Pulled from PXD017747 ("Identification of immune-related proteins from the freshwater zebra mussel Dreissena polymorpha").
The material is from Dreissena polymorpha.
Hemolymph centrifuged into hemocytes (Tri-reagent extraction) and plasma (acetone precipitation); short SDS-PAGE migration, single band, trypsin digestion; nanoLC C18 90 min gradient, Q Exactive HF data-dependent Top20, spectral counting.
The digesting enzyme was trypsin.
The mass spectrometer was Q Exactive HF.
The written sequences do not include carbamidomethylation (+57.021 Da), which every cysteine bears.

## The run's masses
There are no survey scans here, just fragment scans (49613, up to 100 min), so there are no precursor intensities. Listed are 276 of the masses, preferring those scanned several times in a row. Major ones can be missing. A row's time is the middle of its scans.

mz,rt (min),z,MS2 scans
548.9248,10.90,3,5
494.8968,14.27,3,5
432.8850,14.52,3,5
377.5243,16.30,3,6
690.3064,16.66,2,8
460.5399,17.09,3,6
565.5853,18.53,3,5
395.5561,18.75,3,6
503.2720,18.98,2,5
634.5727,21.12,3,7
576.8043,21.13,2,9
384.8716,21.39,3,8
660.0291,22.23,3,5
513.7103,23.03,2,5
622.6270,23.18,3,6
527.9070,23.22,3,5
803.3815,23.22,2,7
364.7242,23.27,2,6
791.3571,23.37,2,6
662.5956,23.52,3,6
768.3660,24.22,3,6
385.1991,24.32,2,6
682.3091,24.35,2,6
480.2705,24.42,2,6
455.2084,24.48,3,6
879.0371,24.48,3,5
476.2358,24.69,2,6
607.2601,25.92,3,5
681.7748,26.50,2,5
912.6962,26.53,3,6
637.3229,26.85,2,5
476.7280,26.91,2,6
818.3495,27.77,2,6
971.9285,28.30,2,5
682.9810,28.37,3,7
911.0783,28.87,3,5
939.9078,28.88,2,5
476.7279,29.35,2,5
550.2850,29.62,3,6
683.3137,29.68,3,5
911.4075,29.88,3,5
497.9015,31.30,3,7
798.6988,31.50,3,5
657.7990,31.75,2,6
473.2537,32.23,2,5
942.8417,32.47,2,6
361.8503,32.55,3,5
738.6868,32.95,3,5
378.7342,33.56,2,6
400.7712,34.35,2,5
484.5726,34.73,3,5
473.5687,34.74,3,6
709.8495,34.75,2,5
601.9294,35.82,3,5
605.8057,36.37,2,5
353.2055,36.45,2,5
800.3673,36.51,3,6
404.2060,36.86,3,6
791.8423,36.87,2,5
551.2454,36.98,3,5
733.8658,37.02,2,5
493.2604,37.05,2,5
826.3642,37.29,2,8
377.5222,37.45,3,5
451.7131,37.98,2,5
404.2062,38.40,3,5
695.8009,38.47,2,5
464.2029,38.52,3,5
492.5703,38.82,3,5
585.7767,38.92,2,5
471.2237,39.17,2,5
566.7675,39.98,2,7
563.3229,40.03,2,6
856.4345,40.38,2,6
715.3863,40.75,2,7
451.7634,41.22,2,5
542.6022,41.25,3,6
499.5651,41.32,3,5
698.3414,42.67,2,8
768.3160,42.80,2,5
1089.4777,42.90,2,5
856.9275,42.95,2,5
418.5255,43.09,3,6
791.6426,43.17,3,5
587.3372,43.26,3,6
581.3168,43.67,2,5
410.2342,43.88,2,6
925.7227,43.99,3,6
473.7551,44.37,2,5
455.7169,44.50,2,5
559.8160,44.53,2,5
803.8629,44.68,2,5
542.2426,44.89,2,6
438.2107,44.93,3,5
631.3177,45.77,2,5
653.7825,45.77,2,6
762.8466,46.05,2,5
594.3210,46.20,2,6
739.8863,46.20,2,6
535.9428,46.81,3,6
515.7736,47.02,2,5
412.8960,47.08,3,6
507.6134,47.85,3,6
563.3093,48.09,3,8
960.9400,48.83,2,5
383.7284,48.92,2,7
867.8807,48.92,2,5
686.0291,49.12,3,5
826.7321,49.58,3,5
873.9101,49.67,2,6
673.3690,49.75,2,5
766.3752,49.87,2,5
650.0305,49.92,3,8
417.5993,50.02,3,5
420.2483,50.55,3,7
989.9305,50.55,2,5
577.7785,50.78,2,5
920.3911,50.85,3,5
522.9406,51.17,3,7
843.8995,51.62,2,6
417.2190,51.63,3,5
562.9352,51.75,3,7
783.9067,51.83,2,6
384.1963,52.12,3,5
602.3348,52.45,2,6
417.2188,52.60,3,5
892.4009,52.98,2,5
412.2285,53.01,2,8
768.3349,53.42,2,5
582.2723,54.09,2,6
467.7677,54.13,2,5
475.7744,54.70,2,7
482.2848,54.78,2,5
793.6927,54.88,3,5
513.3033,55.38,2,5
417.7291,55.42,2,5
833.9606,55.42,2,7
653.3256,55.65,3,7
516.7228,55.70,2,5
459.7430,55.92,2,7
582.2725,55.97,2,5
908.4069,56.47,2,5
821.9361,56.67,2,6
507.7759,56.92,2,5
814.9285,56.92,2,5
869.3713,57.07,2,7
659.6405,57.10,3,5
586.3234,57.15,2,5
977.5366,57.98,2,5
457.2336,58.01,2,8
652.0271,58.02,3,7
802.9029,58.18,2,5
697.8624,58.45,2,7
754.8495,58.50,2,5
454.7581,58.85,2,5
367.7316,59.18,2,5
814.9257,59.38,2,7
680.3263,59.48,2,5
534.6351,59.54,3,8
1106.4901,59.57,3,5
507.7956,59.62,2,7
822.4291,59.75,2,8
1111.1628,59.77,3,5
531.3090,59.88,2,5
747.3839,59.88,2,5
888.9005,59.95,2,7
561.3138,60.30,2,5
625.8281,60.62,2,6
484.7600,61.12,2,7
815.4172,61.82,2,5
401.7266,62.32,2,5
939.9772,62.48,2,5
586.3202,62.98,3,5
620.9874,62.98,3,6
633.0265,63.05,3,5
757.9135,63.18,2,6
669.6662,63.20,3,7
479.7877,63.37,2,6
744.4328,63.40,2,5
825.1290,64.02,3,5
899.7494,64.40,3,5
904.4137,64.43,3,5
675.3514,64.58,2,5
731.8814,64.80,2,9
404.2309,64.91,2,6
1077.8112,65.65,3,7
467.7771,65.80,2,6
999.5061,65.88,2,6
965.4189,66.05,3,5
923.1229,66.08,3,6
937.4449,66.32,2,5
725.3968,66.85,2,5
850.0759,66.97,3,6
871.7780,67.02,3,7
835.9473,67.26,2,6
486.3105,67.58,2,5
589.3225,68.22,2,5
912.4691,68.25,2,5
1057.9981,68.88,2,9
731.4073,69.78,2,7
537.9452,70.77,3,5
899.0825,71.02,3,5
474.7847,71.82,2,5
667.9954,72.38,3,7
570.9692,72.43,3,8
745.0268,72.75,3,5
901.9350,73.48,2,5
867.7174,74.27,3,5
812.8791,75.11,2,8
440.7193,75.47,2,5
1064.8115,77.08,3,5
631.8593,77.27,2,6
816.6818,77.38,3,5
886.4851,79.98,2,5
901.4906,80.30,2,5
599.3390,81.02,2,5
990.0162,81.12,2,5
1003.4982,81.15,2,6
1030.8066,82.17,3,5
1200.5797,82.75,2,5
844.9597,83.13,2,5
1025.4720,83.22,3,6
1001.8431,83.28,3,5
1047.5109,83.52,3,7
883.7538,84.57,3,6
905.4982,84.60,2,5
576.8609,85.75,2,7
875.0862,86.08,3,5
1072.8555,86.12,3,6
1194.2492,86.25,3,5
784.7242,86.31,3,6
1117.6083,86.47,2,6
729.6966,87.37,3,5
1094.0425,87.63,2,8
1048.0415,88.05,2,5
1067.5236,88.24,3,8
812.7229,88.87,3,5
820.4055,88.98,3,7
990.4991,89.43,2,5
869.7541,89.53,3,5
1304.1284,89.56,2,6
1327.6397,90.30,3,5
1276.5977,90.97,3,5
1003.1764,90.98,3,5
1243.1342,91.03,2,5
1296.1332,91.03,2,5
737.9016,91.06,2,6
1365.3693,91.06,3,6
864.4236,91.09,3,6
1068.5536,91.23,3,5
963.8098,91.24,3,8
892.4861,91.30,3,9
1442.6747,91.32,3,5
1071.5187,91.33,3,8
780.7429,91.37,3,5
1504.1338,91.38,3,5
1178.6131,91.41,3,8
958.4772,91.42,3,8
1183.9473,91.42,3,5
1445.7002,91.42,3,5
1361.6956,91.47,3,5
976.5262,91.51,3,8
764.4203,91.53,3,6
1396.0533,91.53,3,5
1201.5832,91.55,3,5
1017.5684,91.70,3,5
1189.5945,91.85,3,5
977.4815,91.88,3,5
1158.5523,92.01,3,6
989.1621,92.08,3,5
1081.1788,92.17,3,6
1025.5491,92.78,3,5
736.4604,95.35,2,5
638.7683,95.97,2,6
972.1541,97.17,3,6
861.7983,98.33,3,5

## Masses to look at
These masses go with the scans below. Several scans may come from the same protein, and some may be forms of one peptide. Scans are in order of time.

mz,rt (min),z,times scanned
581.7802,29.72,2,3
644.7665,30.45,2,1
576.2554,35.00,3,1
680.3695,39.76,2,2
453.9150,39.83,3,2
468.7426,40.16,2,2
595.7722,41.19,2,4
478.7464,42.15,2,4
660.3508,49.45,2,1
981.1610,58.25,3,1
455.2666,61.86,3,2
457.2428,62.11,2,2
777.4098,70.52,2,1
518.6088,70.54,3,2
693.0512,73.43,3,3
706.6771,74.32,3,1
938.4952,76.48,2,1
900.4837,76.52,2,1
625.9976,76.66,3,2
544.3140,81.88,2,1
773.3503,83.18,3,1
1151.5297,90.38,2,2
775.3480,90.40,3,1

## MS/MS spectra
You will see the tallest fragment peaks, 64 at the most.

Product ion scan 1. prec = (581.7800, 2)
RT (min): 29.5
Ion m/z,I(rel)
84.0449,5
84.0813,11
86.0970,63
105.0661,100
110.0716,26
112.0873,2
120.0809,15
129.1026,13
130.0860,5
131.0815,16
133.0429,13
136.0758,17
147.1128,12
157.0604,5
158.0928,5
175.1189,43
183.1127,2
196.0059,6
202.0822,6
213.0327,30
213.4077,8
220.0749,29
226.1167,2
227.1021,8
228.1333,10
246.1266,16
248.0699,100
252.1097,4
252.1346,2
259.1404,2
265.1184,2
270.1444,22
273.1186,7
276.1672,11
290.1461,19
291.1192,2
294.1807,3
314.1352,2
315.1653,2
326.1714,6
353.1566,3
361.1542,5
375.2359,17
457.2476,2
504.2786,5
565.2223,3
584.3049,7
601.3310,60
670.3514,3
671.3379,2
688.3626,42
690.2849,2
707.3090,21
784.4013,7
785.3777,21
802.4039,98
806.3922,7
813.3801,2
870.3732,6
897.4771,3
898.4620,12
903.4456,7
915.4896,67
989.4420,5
Rank 1: SCINSPEVTR - firm
Explained peaks: 175.12 y1, 276.17 y2, 375.24 y3, 504.28 y4, 601.33 y5, 688.36 y6, 802.40 y7, 915.49 y8, 248.07 b2, 361.15 b3, 158.09 y1-NH3, 259.14 y2-NH3, 584.30 y5-NH3, 670.35 y6-H2O, 671.34 y6-NH3, 784.40 y7-H2O, 785.38 y7-NH3, 897.48 y8-H2O, 898.46 y8-NH3, 870.37 b8-NH3, 220.07 a2, 202.08 int. NS, 227.10 int. PE, 228.13 int. IN, 314.14 int. SPE, 315.17 int. INS, 326.17 int. PEV, 84.04 imm(E-H2O), 86.10 imm(L/I), 112.09 imm(R-NH3), 133.04 imm(C(cam))

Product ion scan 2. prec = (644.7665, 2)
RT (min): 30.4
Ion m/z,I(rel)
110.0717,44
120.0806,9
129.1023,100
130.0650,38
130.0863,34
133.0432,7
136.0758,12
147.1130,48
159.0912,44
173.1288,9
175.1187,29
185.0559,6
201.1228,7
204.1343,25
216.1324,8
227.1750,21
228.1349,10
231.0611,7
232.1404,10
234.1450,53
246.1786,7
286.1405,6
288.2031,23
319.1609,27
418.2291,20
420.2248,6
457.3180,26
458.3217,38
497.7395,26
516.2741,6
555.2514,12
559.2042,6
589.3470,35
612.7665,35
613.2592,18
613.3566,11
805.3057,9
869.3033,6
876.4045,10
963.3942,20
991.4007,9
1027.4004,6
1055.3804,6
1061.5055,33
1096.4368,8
Rank 1: DDGDRM[Oxidation]YWSK - firm
Explained peaks: 147.11 y1, 234.15 y2, 420.22 y3, 231.06 b2, 559.20 b5, 869.30 b7, 1055.38 b8, 129.10 y1-H2O, 130.09 y1-NH3, 216.13 y2-H2O, 805.31 b7-CH4SO, 1027.40 a8, 612.77 parent-CH4SO^2, 136.08 imm(Y), 159.09 imm(W)

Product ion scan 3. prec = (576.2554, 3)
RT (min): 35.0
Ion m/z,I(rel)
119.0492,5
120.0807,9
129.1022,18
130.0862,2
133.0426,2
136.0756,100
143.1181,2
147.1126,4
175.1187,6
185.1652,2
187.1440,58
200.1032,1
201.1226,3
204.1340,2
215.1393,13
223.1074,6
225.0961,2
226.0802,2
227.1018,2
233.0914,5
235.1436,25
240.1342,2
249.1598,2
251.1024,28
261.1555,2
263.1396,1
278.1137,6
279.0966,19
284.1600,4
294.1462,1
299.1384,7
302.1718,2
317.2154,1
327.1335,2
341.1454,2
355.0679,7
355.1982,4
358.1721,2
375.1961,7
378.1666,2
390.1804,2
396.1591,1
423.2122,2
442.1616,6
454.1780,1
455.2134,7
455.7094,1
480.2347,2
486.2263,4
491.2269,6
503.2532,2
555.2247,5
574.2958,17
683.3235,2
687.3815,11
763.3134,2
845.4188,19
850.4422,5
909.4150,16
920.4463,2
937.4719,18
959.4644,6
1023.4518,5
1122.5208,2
Rank 1: VYDYYNPEKTCM[Oxidation]K - firm
Explained peaks: 147.11 y1, 294.15 y2, 454.18 y3, 555.22 y4, 278.11 y4^2, 683.32 y5, 909.42 y7, 455.21 y7^2, 1023.45 y8, 263.14 b2, 378.17 b3, 129.10 y1-H2O, 130.09 y1-NH3, 390.18 y3-CH4SO, 491.23 y4-CH4SO, 845.42 y7-CH4SO, 423.21 y7-CH4SO^2, 959.46 y8-CH4SO, 1122.52 y9-CH4SO, 235.14 a2, 341.15 int. NPE, 355.20 int. PEK, 442.16 int. YDY, 763.31 int. PEKTCM[Oxidation], 133.04 imm(C(cam)), 136.08 imm(Y)
Looks chimeric with: TLSYIAQNNK (2+), giving 215.14 b2, 261.16 y2, 302.17 b3, 375.20 y3, 503.25 y4, 574.30 y5, 687.38 y6, 850.44 y7, 937.47 y8

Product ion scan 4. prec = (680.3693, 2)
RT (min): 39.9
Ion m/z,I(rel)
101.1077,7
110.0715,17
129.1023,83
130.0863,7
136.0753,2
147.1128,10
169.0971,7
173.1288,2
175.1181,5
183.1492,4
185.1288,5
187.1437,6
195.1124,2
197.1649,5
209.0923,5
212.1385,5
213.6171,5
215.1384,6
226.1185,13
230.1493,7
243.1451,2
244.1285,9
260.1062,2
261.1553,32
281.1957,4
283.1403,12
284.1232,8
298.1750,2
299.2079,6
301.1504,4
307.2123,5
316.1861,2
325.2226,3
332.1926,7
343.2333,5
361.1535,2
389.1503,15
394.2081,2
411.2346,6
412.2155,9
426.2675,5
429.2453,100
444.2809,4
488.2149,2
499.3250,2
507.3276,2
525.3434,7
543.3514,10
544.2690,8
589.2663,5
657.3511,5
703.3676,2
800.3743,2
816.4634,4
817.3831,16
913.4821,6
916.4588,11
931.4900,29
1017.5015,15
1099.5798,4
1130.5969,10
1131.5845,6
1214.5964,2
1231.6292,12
Rank 1: KTITVCLDPANK - firm
Explained peaks: 147.11 y1, 261.16 y2, 332.19 y3, 429.25 y4, 544.27 y5, 657.35 y6, 817.38 y7, 916.46 y8, 1017.50 y9, 1231.63 y11, 230.15 b2, 343.23 b3, 444.28 b4, 543.35 b5, 816.46 b7, 931.49 b8, 1099.58 b10, 129.10 y1-H2O, 130.09 y1-NH3, 243.15 y2-H2O, 244.13 y2-NH3, 411.23 y4-H2O, 412.22 y4-NH3, 1214.60 y11-NH3, 212.14 b2-H2O, 325.22 b3-H2O, 426.27 b4-H2O, 525.34 b5-H2O, 913.48 b8-H2O, 101.11 a1, 169.10 int. PA, 187.14 int. TI-CO, 215.14 int. TI, 260.11 int. VC, 283.14 int. PAN, 284.12 int. DPA, 298.18 int. TIT-H2O, 316.19 int. TIT, 361.15 int. TVC, 389.15 int. CLD, 488.21 int. VCLD

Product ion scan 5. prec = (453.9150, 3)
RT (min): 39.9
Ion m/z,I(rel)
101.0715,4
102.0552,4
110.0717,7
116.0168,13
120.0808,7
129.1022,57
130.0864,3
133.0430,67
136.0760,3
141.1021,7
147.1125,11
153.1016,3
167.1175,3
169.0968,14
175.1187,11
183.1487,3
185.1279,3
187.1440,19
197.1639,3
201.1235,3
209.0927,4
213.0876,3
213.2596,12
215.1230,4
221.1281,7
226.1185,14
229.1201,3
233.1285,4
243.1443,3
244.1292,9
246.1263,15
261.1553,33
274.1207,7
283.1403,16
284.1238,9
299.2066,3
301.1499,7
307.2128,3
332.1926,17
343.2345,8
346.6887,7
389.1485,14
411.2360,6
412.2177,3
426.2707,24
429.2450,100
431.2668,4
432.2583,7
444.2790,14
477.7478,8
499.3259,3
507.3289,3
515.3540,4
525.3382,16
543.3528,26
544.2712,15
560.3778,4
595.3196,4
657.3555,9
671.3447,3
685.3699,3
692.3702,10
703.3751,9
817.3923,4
Same neutral mass as scan 4, in a different charge state and at about the same time. Shared peaks include scan 4's b5, y1, y2, y3, y4, y5, y6 and y7.
Rank 1: KTITVCLDPANK - firm
Explained peaks: 147.11 y1, 261.16 y2, 332.19 y3, 429.25 y4, 215.12 y4^2, 544.27 y5, 657.36 y6, 817.39 y7, 343.23 b3, 444.28 b4, 543.35 b5, 703.38 b6, 129.10 y1-H2O, 130.09 y1-NH3, 243.14 y2-H2O, 244.13 y2-NH3, 411.24 y4-H2O, 412.22 y4-NH3, 426.27 b4-H2O, 525.34 b5-H2O, 685.37 b6-H2O, 515.35 a5, 141.10 int. PA-CO, 169.10 int. PA, 201.12 int. TV, 213.09 int. DP, 229.12 int. LD, 246.13 int. CL-CO, 274.12 int. CL, 283.14 int. PAN, 284.12 int. DPA, 389.15 int. CLD, 133.04 imm(C(cam))

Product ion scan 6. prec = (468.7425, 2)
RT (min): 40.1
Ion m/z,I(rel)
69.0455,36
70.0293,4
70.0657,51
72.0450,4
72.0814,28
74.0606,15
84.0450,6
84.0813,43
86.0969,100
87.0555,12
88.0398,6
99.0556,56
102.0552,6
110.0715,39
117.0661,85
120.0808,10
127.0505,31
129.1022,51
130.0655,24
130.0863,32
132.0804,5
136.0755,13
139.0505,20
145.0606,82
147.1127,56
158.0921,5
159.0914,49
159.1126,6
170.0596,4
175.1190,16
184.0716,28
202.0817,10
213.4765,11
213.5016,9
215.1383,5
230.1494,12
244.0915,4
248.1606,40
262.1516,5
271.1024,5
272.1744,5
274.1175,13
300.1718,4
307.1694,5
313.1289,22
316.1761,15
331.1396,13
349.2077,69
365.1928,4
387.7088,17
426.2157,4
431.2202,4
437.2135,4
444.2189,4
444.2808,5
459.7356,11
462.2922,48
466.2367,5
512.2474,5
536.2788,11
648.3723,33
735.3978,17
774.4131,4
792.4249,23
Rank 1: GSGSWLTTK - firm
Explained peaks: 147.11 y1, 248.16 y2, 349.21 y3, 462.29 y4, 648.37 y5, 735.40 y6, 792.42 y7, 145.06 b2, 202.08 b3, 129.10 y1-H2O, 130.09 y1-NH3, 230.15 y2-H2O, 444.28 y4-H2O, 316.18 y5-NH3^2, 774.41 y7-H2O, 387.71 y7-H2O^2, 127.05 b2-H2O, 184.07 b3-H2O, 271.10 b4-H2O, 117.07 a2, 459.74 parent-H2O^2, 215.14 int. LT, 272.17 int. WL-CO, 274.12 int. SW, 300.17 int. WL, 313.13 int. GSW-H2O, 331.14 int. GSW, 74.06 imm(T), 84.08 imm(K-NH3), 86.10 imm(L/I), 159.09 imm(W)

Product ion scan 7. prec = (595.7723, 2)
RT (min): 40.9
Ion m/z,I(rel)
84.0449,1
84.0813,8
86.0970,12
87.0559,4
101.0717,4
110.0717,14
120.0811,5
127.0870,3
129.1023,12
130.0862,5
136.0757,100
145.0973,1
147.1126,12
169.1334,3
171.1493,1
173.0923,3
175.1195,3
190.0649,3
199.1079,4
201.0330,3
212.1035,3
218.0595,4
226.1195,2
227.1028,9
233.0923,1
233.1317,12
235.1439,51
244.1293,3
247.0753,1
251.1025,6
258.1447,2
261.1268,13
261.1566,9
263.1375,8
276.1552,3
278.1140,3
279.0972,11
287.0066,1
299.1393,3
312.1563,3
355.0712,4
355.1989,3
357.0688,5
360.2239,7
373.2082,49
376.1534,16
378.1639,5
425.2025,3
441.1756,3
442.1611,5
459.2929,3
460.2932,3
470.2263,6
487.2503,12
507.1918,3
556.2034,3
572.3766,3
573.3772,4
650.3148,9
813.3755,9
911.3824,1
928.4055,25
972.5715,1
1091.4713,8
Relative to scan 3, the neutral mass is about 536.21 Da lighter. The peaks in common include that scan's b2, b3 and y1. Moved by the same mass: that scan's y7 to 373.21 (y3 here).
Rank 1: VYDYYNPEK - firm
Explained peaks: 147.11 y1, 276.16 y2, 373.21 y3, 487.25 y4, 244.13 y4^2, 650.31 y5, 813.38 y6, 928.41 y7, 1091.47 y8, 263.14 b2, 378.16 b3, 129.10 y1-H2O, 130.09 y1-NH3, 258.14 y2-H2O, 355.20 y3-H2O, 470.23 y4-NH3, 911.38 y7-NH3, 235.14 a2, 199.11 int. PE-CO, 212.10 int. NP, 227.10 int. PE, 251.10 int. YD-CO, 278.11 int. YN, 279.10 int. YD, 441.18 int. YYN, 442.16 int. YDY, 556.20 int. DYYN, 84.04 imm(E-H2O), 84.08 imm(K-NH3), 87.06 imm(N), 136.08 imm(Y)

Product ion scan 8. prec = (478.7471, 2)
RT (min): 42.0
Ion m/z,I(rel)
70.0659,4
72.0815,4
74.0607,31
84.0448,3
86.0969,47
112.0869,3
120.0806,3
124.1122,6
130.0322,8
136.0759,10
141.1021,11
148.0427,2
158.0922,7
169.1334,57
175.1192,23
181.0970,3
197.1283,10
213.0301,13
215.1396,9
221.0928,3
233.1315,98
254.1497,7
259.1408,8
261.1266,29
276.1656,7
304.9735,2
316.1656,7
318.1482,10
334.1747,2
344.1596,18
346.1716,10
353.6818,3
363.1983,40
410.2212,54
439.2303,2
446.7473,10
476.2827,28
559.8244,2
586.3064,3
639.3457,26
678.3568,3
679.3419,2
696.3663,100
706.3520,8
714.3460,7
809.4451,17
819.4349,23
Rank 1: M[Oxidation]LGYLSTR - firm
Explained peaks: 175.12 y1, 276.17 y2, 363.20 y3, 476.28 y4, 639.35 y5, 696.37 y6, 809.45 y7, 261.13 b2, 318.15 b3, 158.09 y1-NH3, 259.14 y2-NH3, 346.17 y3-NH3, 678.36 y6-H2O, 679.34 y6-NH3, 197.13 b2-CH4SO, 254.15 b3-CH4SO, 233.13 a2, 446.75 parent-CH4SO^2, 221.09 int. GY, 334.17 int. LGY, 74.06 imm(T), 86.10 imm(L/I), 112.09 imm(R-NH3), 136.08 imm(Y)

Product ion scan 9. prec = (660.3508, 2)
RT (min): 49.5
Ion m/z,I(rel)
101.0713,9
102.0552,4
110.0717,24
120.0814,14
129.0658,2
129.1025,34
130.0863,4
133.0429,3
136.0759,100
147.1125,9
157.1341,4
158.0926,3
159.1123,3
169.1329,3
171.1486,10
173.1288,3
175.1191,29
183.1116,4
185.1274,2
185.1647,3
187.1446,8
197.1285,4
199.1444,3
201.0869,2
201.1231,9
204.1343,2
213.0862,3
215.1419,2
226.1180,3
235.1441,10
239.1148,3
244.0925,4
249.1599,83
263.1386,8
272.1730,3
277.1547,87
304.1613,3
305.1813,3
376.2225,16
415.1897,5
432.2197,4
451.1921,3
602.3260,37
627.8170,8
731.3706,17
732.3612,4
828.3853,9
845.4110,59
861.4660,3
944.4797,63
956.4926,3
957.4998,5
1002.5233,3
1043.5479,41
Rank 1: LYVVNEGIQER - firm
Explained peaks: 175.12 y1, 304.16 y2, 432.22 y3, 602.33 y5, 731.37 y6, 845.41 y7, 944.48 y8, 1043.55 y9, 277.15 b2, 376.22 b3, 158.09 y1-NH3, 415.19 y3-NH3, 828.39 y7-NH3, 249.16 a2, 171.15 int. VV-CO, 199.14 int. VV, 235.14 int. YV-CO, 244.09 int. NE, 263.14 int. YV, 101.07 imm(Q), 102.06 imm(E), 136.08 imm(Y)

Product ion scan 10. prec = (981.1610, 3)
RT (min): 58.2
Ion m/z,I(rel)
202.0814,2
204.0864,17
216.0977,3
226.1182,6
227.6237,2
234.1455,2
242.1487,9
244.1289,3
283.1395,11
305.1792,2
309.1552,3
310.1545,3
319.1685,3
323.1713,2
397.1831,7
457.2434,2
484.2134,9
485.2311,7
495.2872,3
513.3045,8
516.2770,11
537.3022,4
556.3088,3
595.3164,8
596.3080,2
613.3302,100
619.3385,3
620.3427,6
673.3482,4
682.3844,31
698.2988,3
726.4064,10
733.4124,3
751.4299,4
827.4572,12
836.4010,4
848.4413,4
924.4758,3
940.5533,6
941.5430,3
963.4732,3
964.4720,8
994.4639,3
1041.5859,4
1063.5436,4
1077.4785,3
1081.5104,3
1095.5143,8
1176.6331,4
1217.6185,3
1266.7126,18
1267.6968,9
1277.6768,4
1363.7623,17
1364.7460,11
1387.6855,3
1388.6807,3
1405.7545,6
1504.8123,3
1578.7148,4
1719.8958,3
Rank 1: GVDKLCYGTTPGQNSPPQTLTLPPNSAK - good
Explained peaks: 305.18 y3, 516.28 y5, 613.33 y6, 726.41 y7, 827.46 y8, 940.55 y9, 1041.59 y10, 1266.71 y12, 1363.76 y13, 682.38 y13^2, 513.30 b5, 836.40 b7, 994.46 b9, 1095.51 b10, 1578.71 b15, 595.32 y6-H2O, 596.31 y6-NH3, 495.29 b5-H2O, 244.13 a3, 202.08 int. NS, 226.12 int. PQ, 283.14 int. PGQ, 309.16 int. PPN, 323.17 int. PPQ, 397.18 int. PGQN, 484.21 int. PGQNS, 537.30 int. PPQTL

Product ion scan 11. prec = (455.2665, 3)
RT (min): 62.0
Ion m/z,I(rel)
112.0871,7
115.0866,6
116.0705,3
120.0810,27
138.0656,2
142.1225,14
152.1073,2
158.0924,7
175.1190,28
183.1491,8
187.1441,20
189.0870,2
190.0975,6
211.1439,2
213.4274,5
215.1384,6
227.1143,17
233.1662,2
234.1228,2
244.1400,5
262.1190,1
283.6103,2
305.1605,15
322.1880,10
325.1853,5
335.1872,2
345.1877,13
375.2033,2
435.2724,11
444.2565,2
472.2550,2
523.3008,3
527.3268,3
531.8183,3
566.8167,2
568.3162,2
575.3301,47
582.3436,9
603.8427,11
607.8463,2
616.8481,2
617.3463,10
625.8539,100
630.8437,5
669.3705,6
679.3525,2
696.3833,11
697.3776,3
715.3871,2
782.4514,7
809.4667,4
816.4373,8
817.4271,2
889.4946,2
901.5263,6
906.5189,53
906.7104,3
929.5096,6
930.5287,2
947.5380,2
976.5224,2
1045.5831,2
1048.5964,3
Rank 1: ITSRPINFIFR - firm
Explained peaks: 175.12 y1, 322.19 y2, 435.27 y3, 582.34 y4, 696.38 y5, 809.47 y6, 906.52 y7, 531.82 y8^2, 575.33 y9^2, 625.85 y10^2, 215.14 b2, 782.45 b7, 158.09 y1-NH3, 305.16 y2-NH3, 679.35 y5-NH3, 889.49 y7-NH3, 523.30 y8-NH3^2, 566.82 y9-NH3^2, 616.85 y10-H2O^2, 617.35 y10-NH3^2, 187.14 a2, 183.15 int. PI-CO, 189.09 int. TS, 211.14 int. PI, 234.12 int. NF-CO, 244.14 int. SR, 262.12 int. NF, 325.19 int. PIN, 345.19 int. TSR, 375.20 int. INF, 472.26 int. PINF, 112.09 imm(R-NH3), 120.08 imm(F)

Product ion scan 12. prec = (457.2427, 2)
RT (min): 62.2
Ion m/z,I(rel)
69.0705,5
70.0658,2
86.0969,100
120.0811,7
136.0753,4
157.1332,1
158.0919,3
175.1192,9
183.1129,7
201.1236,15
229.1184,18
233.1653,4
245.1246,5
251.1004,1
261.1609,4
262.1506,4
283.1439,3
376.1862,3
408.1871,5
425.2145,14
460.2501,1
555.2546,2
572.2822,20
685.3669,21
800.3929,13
Rank 1: IDLFYSR - firm
Explained peaks: 175.12 y1, 262.15 y2, 425.21 y3, 572.28 y4, 685.37 y5, 800.39 y6, 229.12 b2, 158.09 y1-NH3, 245.12 y2-NH3, 408.19 y3-NH3, 555.25 y4-NH3, 201.12 a2, 233.17 int. LF-CO, 251.10 int. YS, 261.16 int. LF, 376.19 int. DLF, 86.10 imm(L/I), 120.08 imm(F), 136.08 imm(Y)

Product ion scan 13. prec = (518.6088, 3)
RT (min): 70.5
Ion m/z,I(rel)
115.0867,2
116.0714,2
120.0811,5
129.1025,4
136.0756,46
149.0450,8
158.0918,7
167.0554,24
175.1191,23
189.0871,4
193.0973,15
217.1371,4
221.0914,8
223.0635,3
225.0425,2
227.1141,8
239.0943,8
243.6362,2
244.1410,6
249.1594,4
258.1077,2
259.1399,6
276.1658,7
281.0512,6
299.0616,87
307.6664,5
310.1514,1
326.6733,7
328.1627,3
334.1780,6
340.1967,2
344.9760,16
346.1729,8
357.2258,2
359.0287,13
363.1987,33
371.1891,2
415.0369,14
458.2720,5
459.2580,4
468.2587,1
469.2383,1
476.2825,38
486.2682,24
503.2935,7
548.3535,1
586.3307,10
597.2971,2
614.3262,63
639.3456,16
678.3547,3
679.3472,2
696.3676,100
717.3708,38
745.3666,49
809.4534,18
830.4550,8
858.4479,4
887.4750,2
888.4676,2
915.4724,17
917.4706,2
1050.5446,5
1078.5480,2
Relative to scan 8, this peptide measures about 597.32 Da heavier. The peaks in common include that scan's y1, y2, y3, y4, y5, y6 and y7. Shifted by that mass: that scan's b2 to 858.45 (b7 here), b3 to 915.47 (b8 here).
Rank 1: SRIEQMLGYLSTR - firm
Explained peaks: 175.12 y1, 276.17 y2, 363.20 y3, 476.28 y4, 639.35 y5, 696.37 y6, 809.45 y7, 244.14 b2, 357.23 b3, 486.27 b4, 243.64 b4^2, 614.33 b5, 307.67 b5^2, 745.37 b6, 858.45 b7, 915.47 b8, 158.09 y1-NH3, 259.14 y2-NH3, 346.17 y3-NH3, 458.27 y4-H2O, 459.26 y4-NH3, 678.35 y6-H2O, 679.35 y6-NH3, 1050.54 y9-H2O, 227.11 b2-NH3, 340.20 b3-NH3, 468.26 b4-H2O, 469.24 b4-NH3, 597.30 b5-NH3, 586.33 a5, 717.37 a6, 830.46 a7, 887.48 a8, 189.09 int. ST, 193.10 int. GY-CO, 221.09 int. GY, 258.11 int. EQ, 334.18 int. LGY, 136.08 imm(Y)

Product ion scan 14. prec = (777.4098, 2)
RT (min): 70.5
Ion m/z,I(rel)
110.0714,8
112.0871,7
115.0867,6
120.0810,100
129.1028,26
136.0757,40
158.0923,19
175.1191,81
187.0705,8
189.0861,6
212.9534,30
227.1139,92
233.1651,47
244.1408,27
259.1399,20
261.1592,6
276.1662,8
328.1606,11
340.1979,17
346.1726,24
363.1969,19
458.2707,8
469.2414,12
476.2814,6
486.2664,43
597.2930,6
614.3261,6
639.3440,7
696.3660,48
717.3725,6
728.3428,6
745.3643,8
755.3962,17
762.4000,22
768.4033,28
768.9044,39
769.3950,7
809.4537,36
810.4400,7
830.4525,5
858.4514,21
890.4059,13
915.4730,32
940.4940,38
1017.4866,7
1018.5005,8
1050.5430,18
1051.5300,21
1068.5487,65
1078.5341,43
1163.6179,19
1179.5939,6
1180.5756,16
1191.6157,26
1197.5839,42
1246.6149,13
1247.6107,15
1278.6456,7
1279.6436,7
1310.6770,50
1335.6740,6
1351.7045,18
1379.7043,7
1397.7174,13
Same neutral mass as scan 13, in a different charge state and at about the same time. The peaks in common include scan 13's b8, y1, y2, y3, y4, y5, y6 and y7.
Rank 1: SRIEQMLGYLSTR - firm
Explained peaks: 175.12 y1, 276.17 y2, 363.20 y3, 476.28 y4, 639.34 y5, 696.37 y6, 809.45 y7, 940.49 y8, 1068.55 y9, 1197.58 y10, 1310.68 y11, 244.14 b2, 486.27 b4, 614.33 b5, 745.36 b6, 858.45 b7, 915.47 b8, 1078.53 b9, 1191.62 b10, 1278.65 b11, 1379.70 b12, 158.09 y1-NH3, 259.14 y2-NH3, 346.17 y3-NH3, 458.27 y4-H2O, 1050.54 y9-H2O, 1051.53 y9-NH3, 1179.59 y10-H2O, 1180.58 y10-NH3, 227.11 b2-NH3, 340.20 b3-NH3, 469.24 b4-NH3, 597.29 b5-NH3, 728.34 b6-NH3, 717.37 a6, 830.45 a7, 1163.62 a10, 1351.70 a12, 768.40 parent-H2O^2, 768.90 parent-NH3^2, 189.09 int. ST, 112.09 imm(R-NH3), 136.08 imm(Y), 1279.64 b11 isotope

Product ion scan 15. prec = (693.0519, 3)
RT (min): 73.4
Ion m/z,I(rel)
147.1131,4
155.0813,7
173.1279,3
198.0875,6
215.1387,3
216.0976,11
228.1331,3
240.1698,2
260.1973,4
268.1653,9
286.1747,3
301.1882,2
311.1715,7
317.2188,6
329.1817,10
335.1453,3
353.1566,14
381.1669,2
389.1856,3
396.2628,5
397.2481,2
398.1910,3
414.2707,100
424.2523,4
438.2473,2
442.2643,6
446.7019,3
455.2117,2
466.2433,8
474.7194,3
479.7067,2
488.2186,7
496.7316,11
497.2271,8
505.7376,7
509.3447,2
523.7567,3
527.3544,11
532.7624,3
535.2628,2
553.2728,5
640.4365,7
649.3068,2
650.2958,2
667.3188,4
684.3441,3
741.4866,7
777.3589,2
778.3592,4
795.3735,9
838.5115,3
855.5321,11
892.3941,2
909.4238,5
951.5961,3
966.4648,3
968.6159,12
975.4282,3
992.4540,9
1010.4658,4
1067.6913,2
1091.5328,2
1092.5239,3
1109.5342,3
Rank 1: TNHLSNQNTVLNTLIPGLK - firm
Explained peaks: 147.11 y1, 260.20 y2, 317.22 y3, 414.27 y4, 527.35 y5, 640.44 y6, 741.49 y7, 855.53 y8, 968.62 y9, 1067.69 y10, 216.10 b2, 353.16 b3, 466.24 b4, 553.27 b5, 667.32 b6, 795.37 b7, 398.19 b7^2, 909.42 b8, 455.21 b8^2, 1010.47 b9, 505.74 b9^2, 1109.53 b10, 396.26 y4-H2O, 397.25 y4-NH3, 838.51 y8-NH3, 951.60 y9-NH3, 198.09 b2-H2O, 335.15 b3-H2O, 535.26 b5-H2O, 649.31 b6-H2O, 650.30 b6-NH3, 777.36 b7-H2O, 389.19 b7-H2O^2, 892.39 b8-NH3, 446.70 b8-NH3^2, 992.45 b9-H2O, 496.73 b9-H2O^2, 497.23 b9-NH3^2, 1091.53 b10-H2O, 438.25 a4, 155.08 int. PG, 215.14 int. TL, 228.13 int. LN, 268.17 int. IPG, 311.17 int. LNT-H2O, 329.18 int. LNT, 442.26 int. LNTL

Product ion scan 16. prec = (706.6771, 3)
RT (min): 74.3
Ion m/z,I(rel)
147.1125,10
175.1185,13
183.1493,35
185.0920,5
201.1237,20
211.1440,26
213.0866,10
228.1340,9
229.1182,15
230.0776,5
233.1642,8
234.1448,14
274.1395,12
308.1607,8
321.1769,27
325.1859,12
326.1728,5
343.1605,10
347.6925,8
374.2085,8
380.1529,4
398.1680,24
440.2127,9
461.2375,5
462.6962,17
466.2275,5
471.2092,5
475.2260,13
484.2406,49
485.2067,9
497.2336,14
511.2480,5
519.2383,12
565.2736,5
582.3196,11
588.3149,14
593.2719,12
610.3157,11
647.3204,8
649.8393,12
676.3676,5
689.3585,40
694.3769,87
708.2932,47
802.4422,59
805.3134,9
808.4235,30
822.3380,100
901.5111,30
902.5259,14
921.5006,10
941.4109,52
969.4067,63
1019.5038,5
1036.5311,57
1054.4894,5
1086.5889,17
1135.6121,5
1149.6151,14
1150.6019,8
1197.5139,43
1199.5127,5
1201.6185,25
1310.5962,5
Rank 1: TRDGYDNFIDLNPIYSSK - firm
Explained peaks: 147.11 y1, 234.14 y2, 321.18 y3, 484.24 y4, 694.38 y6, 347.69 y6^2, 808.42 y7, 921.50 y8, 1036.53 y9, 1149.62 y10, 593.27 b5, 708.29 b6, 822.34 b7, 969.41 b8, 485.21 b8^2, 1197.51 b10, 1310.60 b11, 466.23 y4-H2O, 676.37 y6-H2O, 1019.50 y9-NH3, 805.31 b7-NH3, 565.27 a5, 941.41 a8, 183.15 int. PI-CO, 201.12 int. ID-CO, 211.14 int. PI, 228.13 int. LN, 229.12 int. ID, 230.08 int. DN, 325.19 int. LNP, 343.16 int. DLN, 374.21 int. PIY, 440.21 int. DLNP, 461.24 int. PIYS

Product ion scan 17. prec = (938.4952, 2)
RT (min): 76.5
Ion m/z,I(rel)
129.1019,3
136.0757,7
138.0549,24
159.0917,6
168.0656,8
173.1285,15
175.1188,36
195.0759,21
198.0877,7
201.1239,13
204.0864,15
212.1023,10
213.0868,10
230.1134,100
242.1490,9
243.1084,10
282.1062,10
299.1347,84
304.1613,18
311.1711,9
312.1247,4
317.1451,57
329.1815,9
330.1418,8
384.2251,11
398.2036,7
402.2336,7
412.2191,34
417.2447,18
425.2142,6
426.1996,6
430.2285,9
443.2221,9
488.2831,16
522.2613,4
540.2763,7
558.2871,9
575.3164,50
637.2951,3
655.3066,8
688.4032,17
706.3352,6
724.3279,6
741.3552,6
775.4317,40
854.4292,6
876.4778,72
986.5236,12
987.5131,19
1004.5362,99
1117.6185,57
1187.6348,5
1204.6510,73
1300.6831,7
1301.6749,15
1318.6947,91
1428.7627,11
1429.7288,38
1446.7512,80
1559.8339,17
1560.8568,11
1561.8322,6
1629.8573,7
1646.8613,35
Rank 1: TQSIQNSIQTSISALER - firm
Explained peaks: 175.12 y1, 304.16 y2, 417.24 y3, 488.28 y4, 575.32 y5, 688.40 y6, 775.43 y7, 876.48 y8, 1004.54 y9, 1117.62 y10, 1204.65 y11, 1318.69 y12, 1446.75 y13, 1559.83 y14, 1646.86 y15, 230.11 b2, 317.15 b3, 430.23 b4, 558.29 b5, 1301.67 b12, 986.52 y9-H2O, 987.51 y9-NH3, 1187.63 y11-NH3, 1300.68 y12-H2O, 1429.73 y13-NH3, 212.10 b2-H2O, 213.09 b2-NH3, 299.13 b3-H2O, 412.22 b4-H2O, 540.28 b5-H2O, 655.31 b6-NH3, 741.36 b7-H2O, 854.43 b8-H2O, 402.23 a4, 173.13 int. SI-CO, 201.12 int. SI, 242.15 int. IQ, 243.11 int. QN, 311.17 int. QSI-H2O, 329.18 int. QSI, 330.14 int. QNS, 443.22 int. SIQN

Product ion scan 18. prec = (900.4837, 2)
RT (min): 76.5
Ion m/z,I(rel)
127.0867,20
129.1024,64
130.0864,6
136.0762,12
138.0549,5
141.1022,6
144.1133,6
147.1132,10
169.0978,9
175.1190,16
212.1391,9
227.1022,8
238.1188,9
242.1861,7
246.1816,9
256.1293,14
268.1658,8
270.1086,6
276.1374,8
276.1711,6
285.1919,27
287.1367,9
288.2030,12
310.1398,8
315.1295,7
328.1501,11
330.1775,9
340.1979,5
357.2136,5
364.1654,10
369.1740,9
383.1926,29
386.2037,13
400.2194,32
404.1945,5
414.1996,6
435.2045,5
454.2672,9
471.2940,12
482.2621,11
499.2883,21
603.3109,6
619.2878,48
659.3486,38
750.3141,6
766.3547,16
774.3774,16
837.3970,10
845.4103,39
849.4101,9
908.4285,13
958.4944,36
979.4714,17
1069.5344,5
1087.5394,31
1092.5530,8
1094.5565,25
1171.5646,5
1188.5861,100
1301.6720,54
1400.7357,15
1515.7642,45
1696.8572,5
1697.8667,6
Rank 1: IK[Carbamyl]DVITEIADNQEIR - good
Explained peaks: 175.12 y1, 288.20 y2, 659.35 y5, 774.38 y6, 845.41 y7, 958.49 y8, 1087.54 y9, 1188.59 y10, 1301.67 y11, 1400.74 y12, 1515.76 y13, 285.19 b2, 400.22 b3, 499.29 b4, 414.20 y7-H2O^2, 1069.53 y9-H2O, 1171.56 y10-NH3, 268.17 b2-NH3, 383.19 b3-NH3, 482.26 b4-NH3, 471.29 a4, 287.14 int. K[Carbamyl]D, 386.20 int. K[Carbamyl]DV

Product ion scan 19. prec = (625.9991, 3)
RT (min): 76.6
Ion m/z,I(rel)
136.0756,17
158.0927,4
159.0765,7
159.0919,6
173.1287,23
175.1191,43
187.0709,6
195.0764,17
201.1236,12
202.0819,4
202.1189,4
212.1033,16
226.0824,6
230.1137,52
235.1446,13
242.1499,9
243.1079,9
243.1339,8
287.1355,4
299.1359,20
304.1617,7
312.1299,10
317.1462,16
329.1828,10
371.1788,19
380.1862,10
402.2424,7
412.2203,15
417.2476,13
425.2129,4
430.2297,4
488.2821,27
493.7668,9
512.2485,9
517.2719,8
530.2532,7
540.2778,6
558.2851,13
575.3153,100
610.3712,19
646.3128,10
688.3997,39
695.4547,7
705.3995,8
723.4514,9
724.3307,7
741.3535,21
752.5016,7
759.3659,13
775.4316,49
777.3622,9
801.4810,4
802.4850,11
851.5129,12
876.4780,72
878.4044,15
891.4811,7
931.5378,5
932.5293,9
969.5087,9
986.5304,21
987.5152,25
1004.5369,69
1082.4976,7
Same neutral mass as scan 17, at another charge and at about the same time. The peaks in common include that scan's y2, y3, y4, y5, y6, y7, y8 and y9.
Rank 1: TQSIQNSIQTSISALER - firm
Explained peaks: 175.12 y1, 304.16 y2, 417.25 y3, 488.28 y4, 575.32 y5, 688.40 y6, 775.43 y7, 876.48 y8, 1004.54 y9, 230.11 b2, 317.15 b3, 430.23 b4, 558.29 b5, 759.37 b7, 158.09 y1-NH3, 287.14 y2-NH3, 986.53 y9-H2O, 987.52 y9-NH3, 493.77 y9-H2O^2, 212.10 b2-H2O, 299.14 b3-H2O, 412.22 b4-H2O, 540.28 b5-H2O, 741.35 b7-H2O, 202.12 a2, 159.08 int. SA, 173.13 int. SI-CO, 201.12 int. SI, 202.08 int. NS, 242.15 int. IQ, 243.11 int. QN, 243.13 int. LE, 329.18 int. QSI

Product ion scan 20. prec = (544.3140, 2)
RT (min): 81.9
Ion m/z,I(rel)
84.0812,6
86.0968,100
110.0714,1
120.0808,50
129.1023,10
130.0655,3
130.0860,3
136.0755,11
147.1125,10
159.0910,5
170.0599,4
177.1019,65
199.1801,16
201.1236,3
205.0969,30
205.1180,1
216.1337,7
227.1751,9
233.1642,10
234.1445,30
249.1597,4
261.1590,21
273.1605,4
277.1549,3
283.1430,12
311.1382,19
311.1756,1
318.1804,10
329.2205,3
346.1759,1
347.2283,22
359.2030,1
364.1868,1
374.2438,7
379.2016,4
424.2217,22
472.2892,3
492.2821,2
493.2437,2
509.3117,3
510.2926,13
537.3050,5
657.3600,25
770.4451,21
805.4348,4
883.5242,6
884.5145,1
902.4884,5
Rank 1: GFIIFYLSK - firm
Explained peaks: 147.11 y1, 234.14 y2, 347.23 y3, 510.29 y4, 657.36 y5, 770.45 y6, 883.52 y7, 205.10 b2, 318.18 b3, 129.10 y1-H2O, 130.09 y1-NH3, 216.13 y2-H2O, 329.22 y3-H2O, 492.28 y4-H2O, 177.10 a2, 199.18 int. II-CO, 201.12 int. LS, 227.18 int. II, 233.16 int. FI-CO, 249.16 int. YL-CO, 261.16 int. FI, 277.15 int. YL, 283.14 int. FY-CO, 311.14 int. FY, 346.18 int. YLS-H2O, 364.19 int. YLS, 374.24 int. FII, 424.22 int. IFY, 537.31 int. IIFY, 84.08 imm(K-NH3), 86.10 imm(L/I), 120.08 imm(F), 136.08 imm(Y)

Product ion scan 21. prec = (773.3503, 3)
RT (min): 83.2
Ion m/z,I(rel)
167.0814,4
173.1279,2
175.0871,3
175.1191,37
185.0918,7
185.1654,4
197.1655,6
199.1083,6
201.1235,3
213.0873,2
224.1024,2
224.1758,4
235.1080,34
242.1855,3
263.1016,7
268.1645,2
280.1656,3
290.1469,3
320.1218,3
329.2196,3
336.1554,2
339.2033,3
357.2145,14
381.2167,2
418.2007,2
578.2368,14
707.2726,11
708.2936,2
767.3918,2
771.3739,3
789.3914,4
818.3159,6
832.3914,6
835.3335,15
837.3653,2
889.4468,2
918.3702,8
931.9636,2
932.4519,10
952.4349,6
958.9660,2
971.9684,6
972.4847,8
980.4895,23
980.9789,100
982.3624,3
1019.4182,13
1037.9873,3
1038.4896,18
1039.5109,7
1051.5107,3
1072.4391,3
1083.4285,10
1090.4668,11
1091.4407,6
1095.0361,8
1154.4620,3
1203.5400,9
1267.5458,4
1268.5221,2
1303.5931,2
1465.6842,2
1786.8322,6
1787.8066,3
Rank 1: DFGPSLTAYVLATM[Oxidation]QECQDR - firm
Explained peaks: 175.12 y1, 290.15 y2, 418.20 y3, 578.24 y4, 707.27 y5, 835.33 y6, 982.36 y7, 1083.43 y8, 1154.46 y9, 1267.55 y10, 263.10 b2, 320.12 b3, 789.39 b8, 952.43 b9, 1051.51 b10, 818.32 y6-NH3, 918.37 y7-CH4SO, 1019.42 y8-CH4SO, 1203.54 y10-CH4SO, 771.37 b8-H2O, 1465.68 b14-H2O, 235.11 a2, 336.16 int. TAY

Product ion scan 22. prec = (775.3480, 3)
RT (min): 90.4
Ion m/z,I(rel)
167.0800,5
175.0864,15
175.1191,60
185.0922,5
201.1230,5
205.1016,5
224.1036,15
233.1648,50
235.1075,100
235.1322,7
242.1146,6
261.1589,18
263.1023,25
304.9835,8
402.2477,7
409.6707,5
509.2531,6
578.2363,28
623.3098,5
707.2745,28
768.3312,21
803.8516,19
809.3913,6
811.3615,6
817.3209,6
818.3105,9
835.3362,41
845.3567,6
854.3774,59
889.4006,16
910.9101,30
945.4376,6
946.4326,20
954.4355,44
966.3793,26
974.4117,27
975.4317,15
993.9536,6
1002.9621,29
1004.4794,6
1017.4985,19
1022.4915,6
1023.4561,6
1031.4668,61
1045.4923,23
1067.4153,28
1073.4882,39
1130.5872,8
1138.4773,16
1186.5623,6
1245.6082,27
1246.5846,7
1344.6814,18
Rank 1: no reliable match

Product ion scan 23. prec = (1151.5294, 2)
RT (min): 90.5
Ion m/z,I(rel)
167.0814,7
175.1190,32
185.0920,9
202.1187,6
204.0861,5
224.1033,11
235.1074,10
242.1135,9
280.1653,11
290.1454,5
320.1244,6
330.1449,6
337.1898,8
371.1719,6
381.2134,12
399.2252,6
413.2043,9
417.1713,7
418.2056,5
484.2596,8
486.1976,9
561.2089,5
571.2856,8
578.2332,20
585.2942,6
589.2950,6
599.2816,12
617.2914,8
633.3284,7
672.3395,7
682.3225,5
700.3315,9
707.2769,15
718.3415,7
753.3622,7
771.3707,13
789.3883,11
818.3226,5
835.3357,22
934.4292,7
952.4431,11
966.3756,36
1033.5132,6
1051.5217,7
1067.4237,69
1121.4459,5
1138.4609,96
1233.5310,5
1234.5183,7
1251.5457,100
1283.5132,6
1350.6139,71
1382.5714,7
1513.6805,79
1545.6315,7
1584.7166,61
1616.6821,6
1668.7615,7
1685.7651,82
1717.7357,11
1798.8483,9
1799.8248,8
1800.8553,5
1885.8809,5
Compared with scan 21, this peptide measures about 15.98 Da lighter. The peaks in common include that scan's b3, b9, y1, y2, y3, y4, y5 and y6. Shifted by that mass: that scan's y7 to 966.38, y8 to 1067.42, y9 to 1138.46, y10 to 1251.55.
Rank 1: DFGPSLTAYVLATMQECQDR - firm
Explained peaks: 175.12 y1, 290.15 y2, 418.21 y3, 578.23 y4, 707.28 y5, 835.34 y6, 966.38 y7, 1067.42 y8, 1138.46 y9, 1251.55 y10, 1350.61 y11, 1513.68 y12, 1584.72 y13, 1685.77 y14, 1798.85 y15, 1885.88 y16, 320.12 b3, 617.29 b6, 718.34 b7, 952.44 b9, 561.21 y4-NH3, 1121.45 y9-NH3, 1233.53 y10-H2O, 1234.52 y10-NH3, 486.20 b5-H2O, 599.28 b6-H2O, 700.33 b7-H2O, 771.37 b8-H2O, 934.43 b9-H2O, 235.11 a2, 589.30 a6, 167.08 int. PS-H2O, 185.09 int. PS, 224.10 int. GPS-H2O, 242.11 int. GPS, 399.23 int. PSLT, 633.33 int. PSLTAY

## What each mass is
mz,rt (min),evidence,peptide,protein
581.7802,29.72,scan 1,SCINSPEVTR,NTR domain-containing protein (A0A9D4E2J1)
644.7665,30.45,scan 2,DDGDRM[Oxidation]YWSK,NTR domain-containing protein (A0A9D4E2J1)
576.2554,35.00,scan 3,VYDYYNPEKTCM[Oxidation]K,NTR domain-containing protein (A0A9D4E2J1)
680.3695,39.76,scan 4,KTITVCLDPANK,NTR domain-containing protein (A0A9D4E2J1)
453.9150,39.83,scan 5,KTITVCLDPANK,NTR domain-containing protein (A0A9D4E2J1)
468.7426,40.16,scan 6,GSGSWLTTK,NTR domain-containing protein (A0A9D4E2J1)
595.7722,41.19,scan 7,VYDYYNPEK,NTR domain-containing protein (A0A9D4E2J1)
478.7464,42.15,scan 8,M[Oxidation]LGYLSTR,NTR domain-containing protein (A0A9D4E2J1)
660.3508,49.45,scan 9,LYVVNEGIQER,NTR domain-containing protein (A0A9D4E2J1)
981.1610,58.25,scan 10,GVDKLCYGTTPGQNSPPQTLTLPPNSAK,NTR domain-containing protein (A0A9D4E2J1)
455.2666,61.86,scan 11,ITSRPINFIFR,NTR domain-containing protein (A0A9D4E2J1)
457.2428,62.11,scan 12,IDLFYSR,NTR domain-containing protein (A0A9D4E2J1)
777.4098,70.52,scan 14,SRIEQMLGYLSTR,NTR domain-containing protein (A0A9D4E2J1)
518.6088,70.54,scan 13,SRIEQMLGYLSTR,NTR domain-containing protein (A0A9D4E2J1)
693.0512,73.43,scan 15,TNHLSNQNTVLNTLIPGLK,NTR domain-containing protein (A0A9D4E2J1)
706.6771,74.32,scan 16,TRDGYDNFIDLNPIYSSK,NTR domain-containing protein (A0A9D4E2J1)
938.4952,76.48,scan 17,TQSIQNSIQTSISALER,NTR domain-containing protein (A0A9D4E2J1)
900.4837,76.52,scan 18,IK[Carbamyl]DVITEIADNQEIR,NTR domain-containing protein (A0A9D4E2J1)
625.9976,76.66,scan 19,TQSIQNSIQTSISALER,NTR domain-containing protein (A0A9D4E2J1)
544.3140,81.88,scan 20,GFIIFYLSK,NTR domain-containing protein (A0A9D4E2J1)
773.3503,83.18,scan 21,DFGPSLTAYVLATM[Oxidation]QECQDR,NTR domain-containing protein (A0A9D4E2J1)
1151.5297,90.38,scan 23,DFGPSLTAYVLATMQECQDR,NTR domain-containing protein (A0A9D4E2J1)
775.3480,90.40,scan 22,unassigned,-

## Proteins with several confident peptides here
- Scans 1, 2, 3, 4, 5, 6, 7, 8, 9, 10, 11, 12, 13, 14, 15, 16, 17, 18, 19, 20, 21 and 23: 18 peptides of NTR domain-containing protein (DPMN_172131, A0A9D4E2J1). These scans cover residues 880-907, 944-966, 969-978, 1128-1195, 1236-1245, 1287-1295, 1332-1350, 1371-1377, 1394-1408, 1507-1526 and 1545-1557 of its 1747 residues.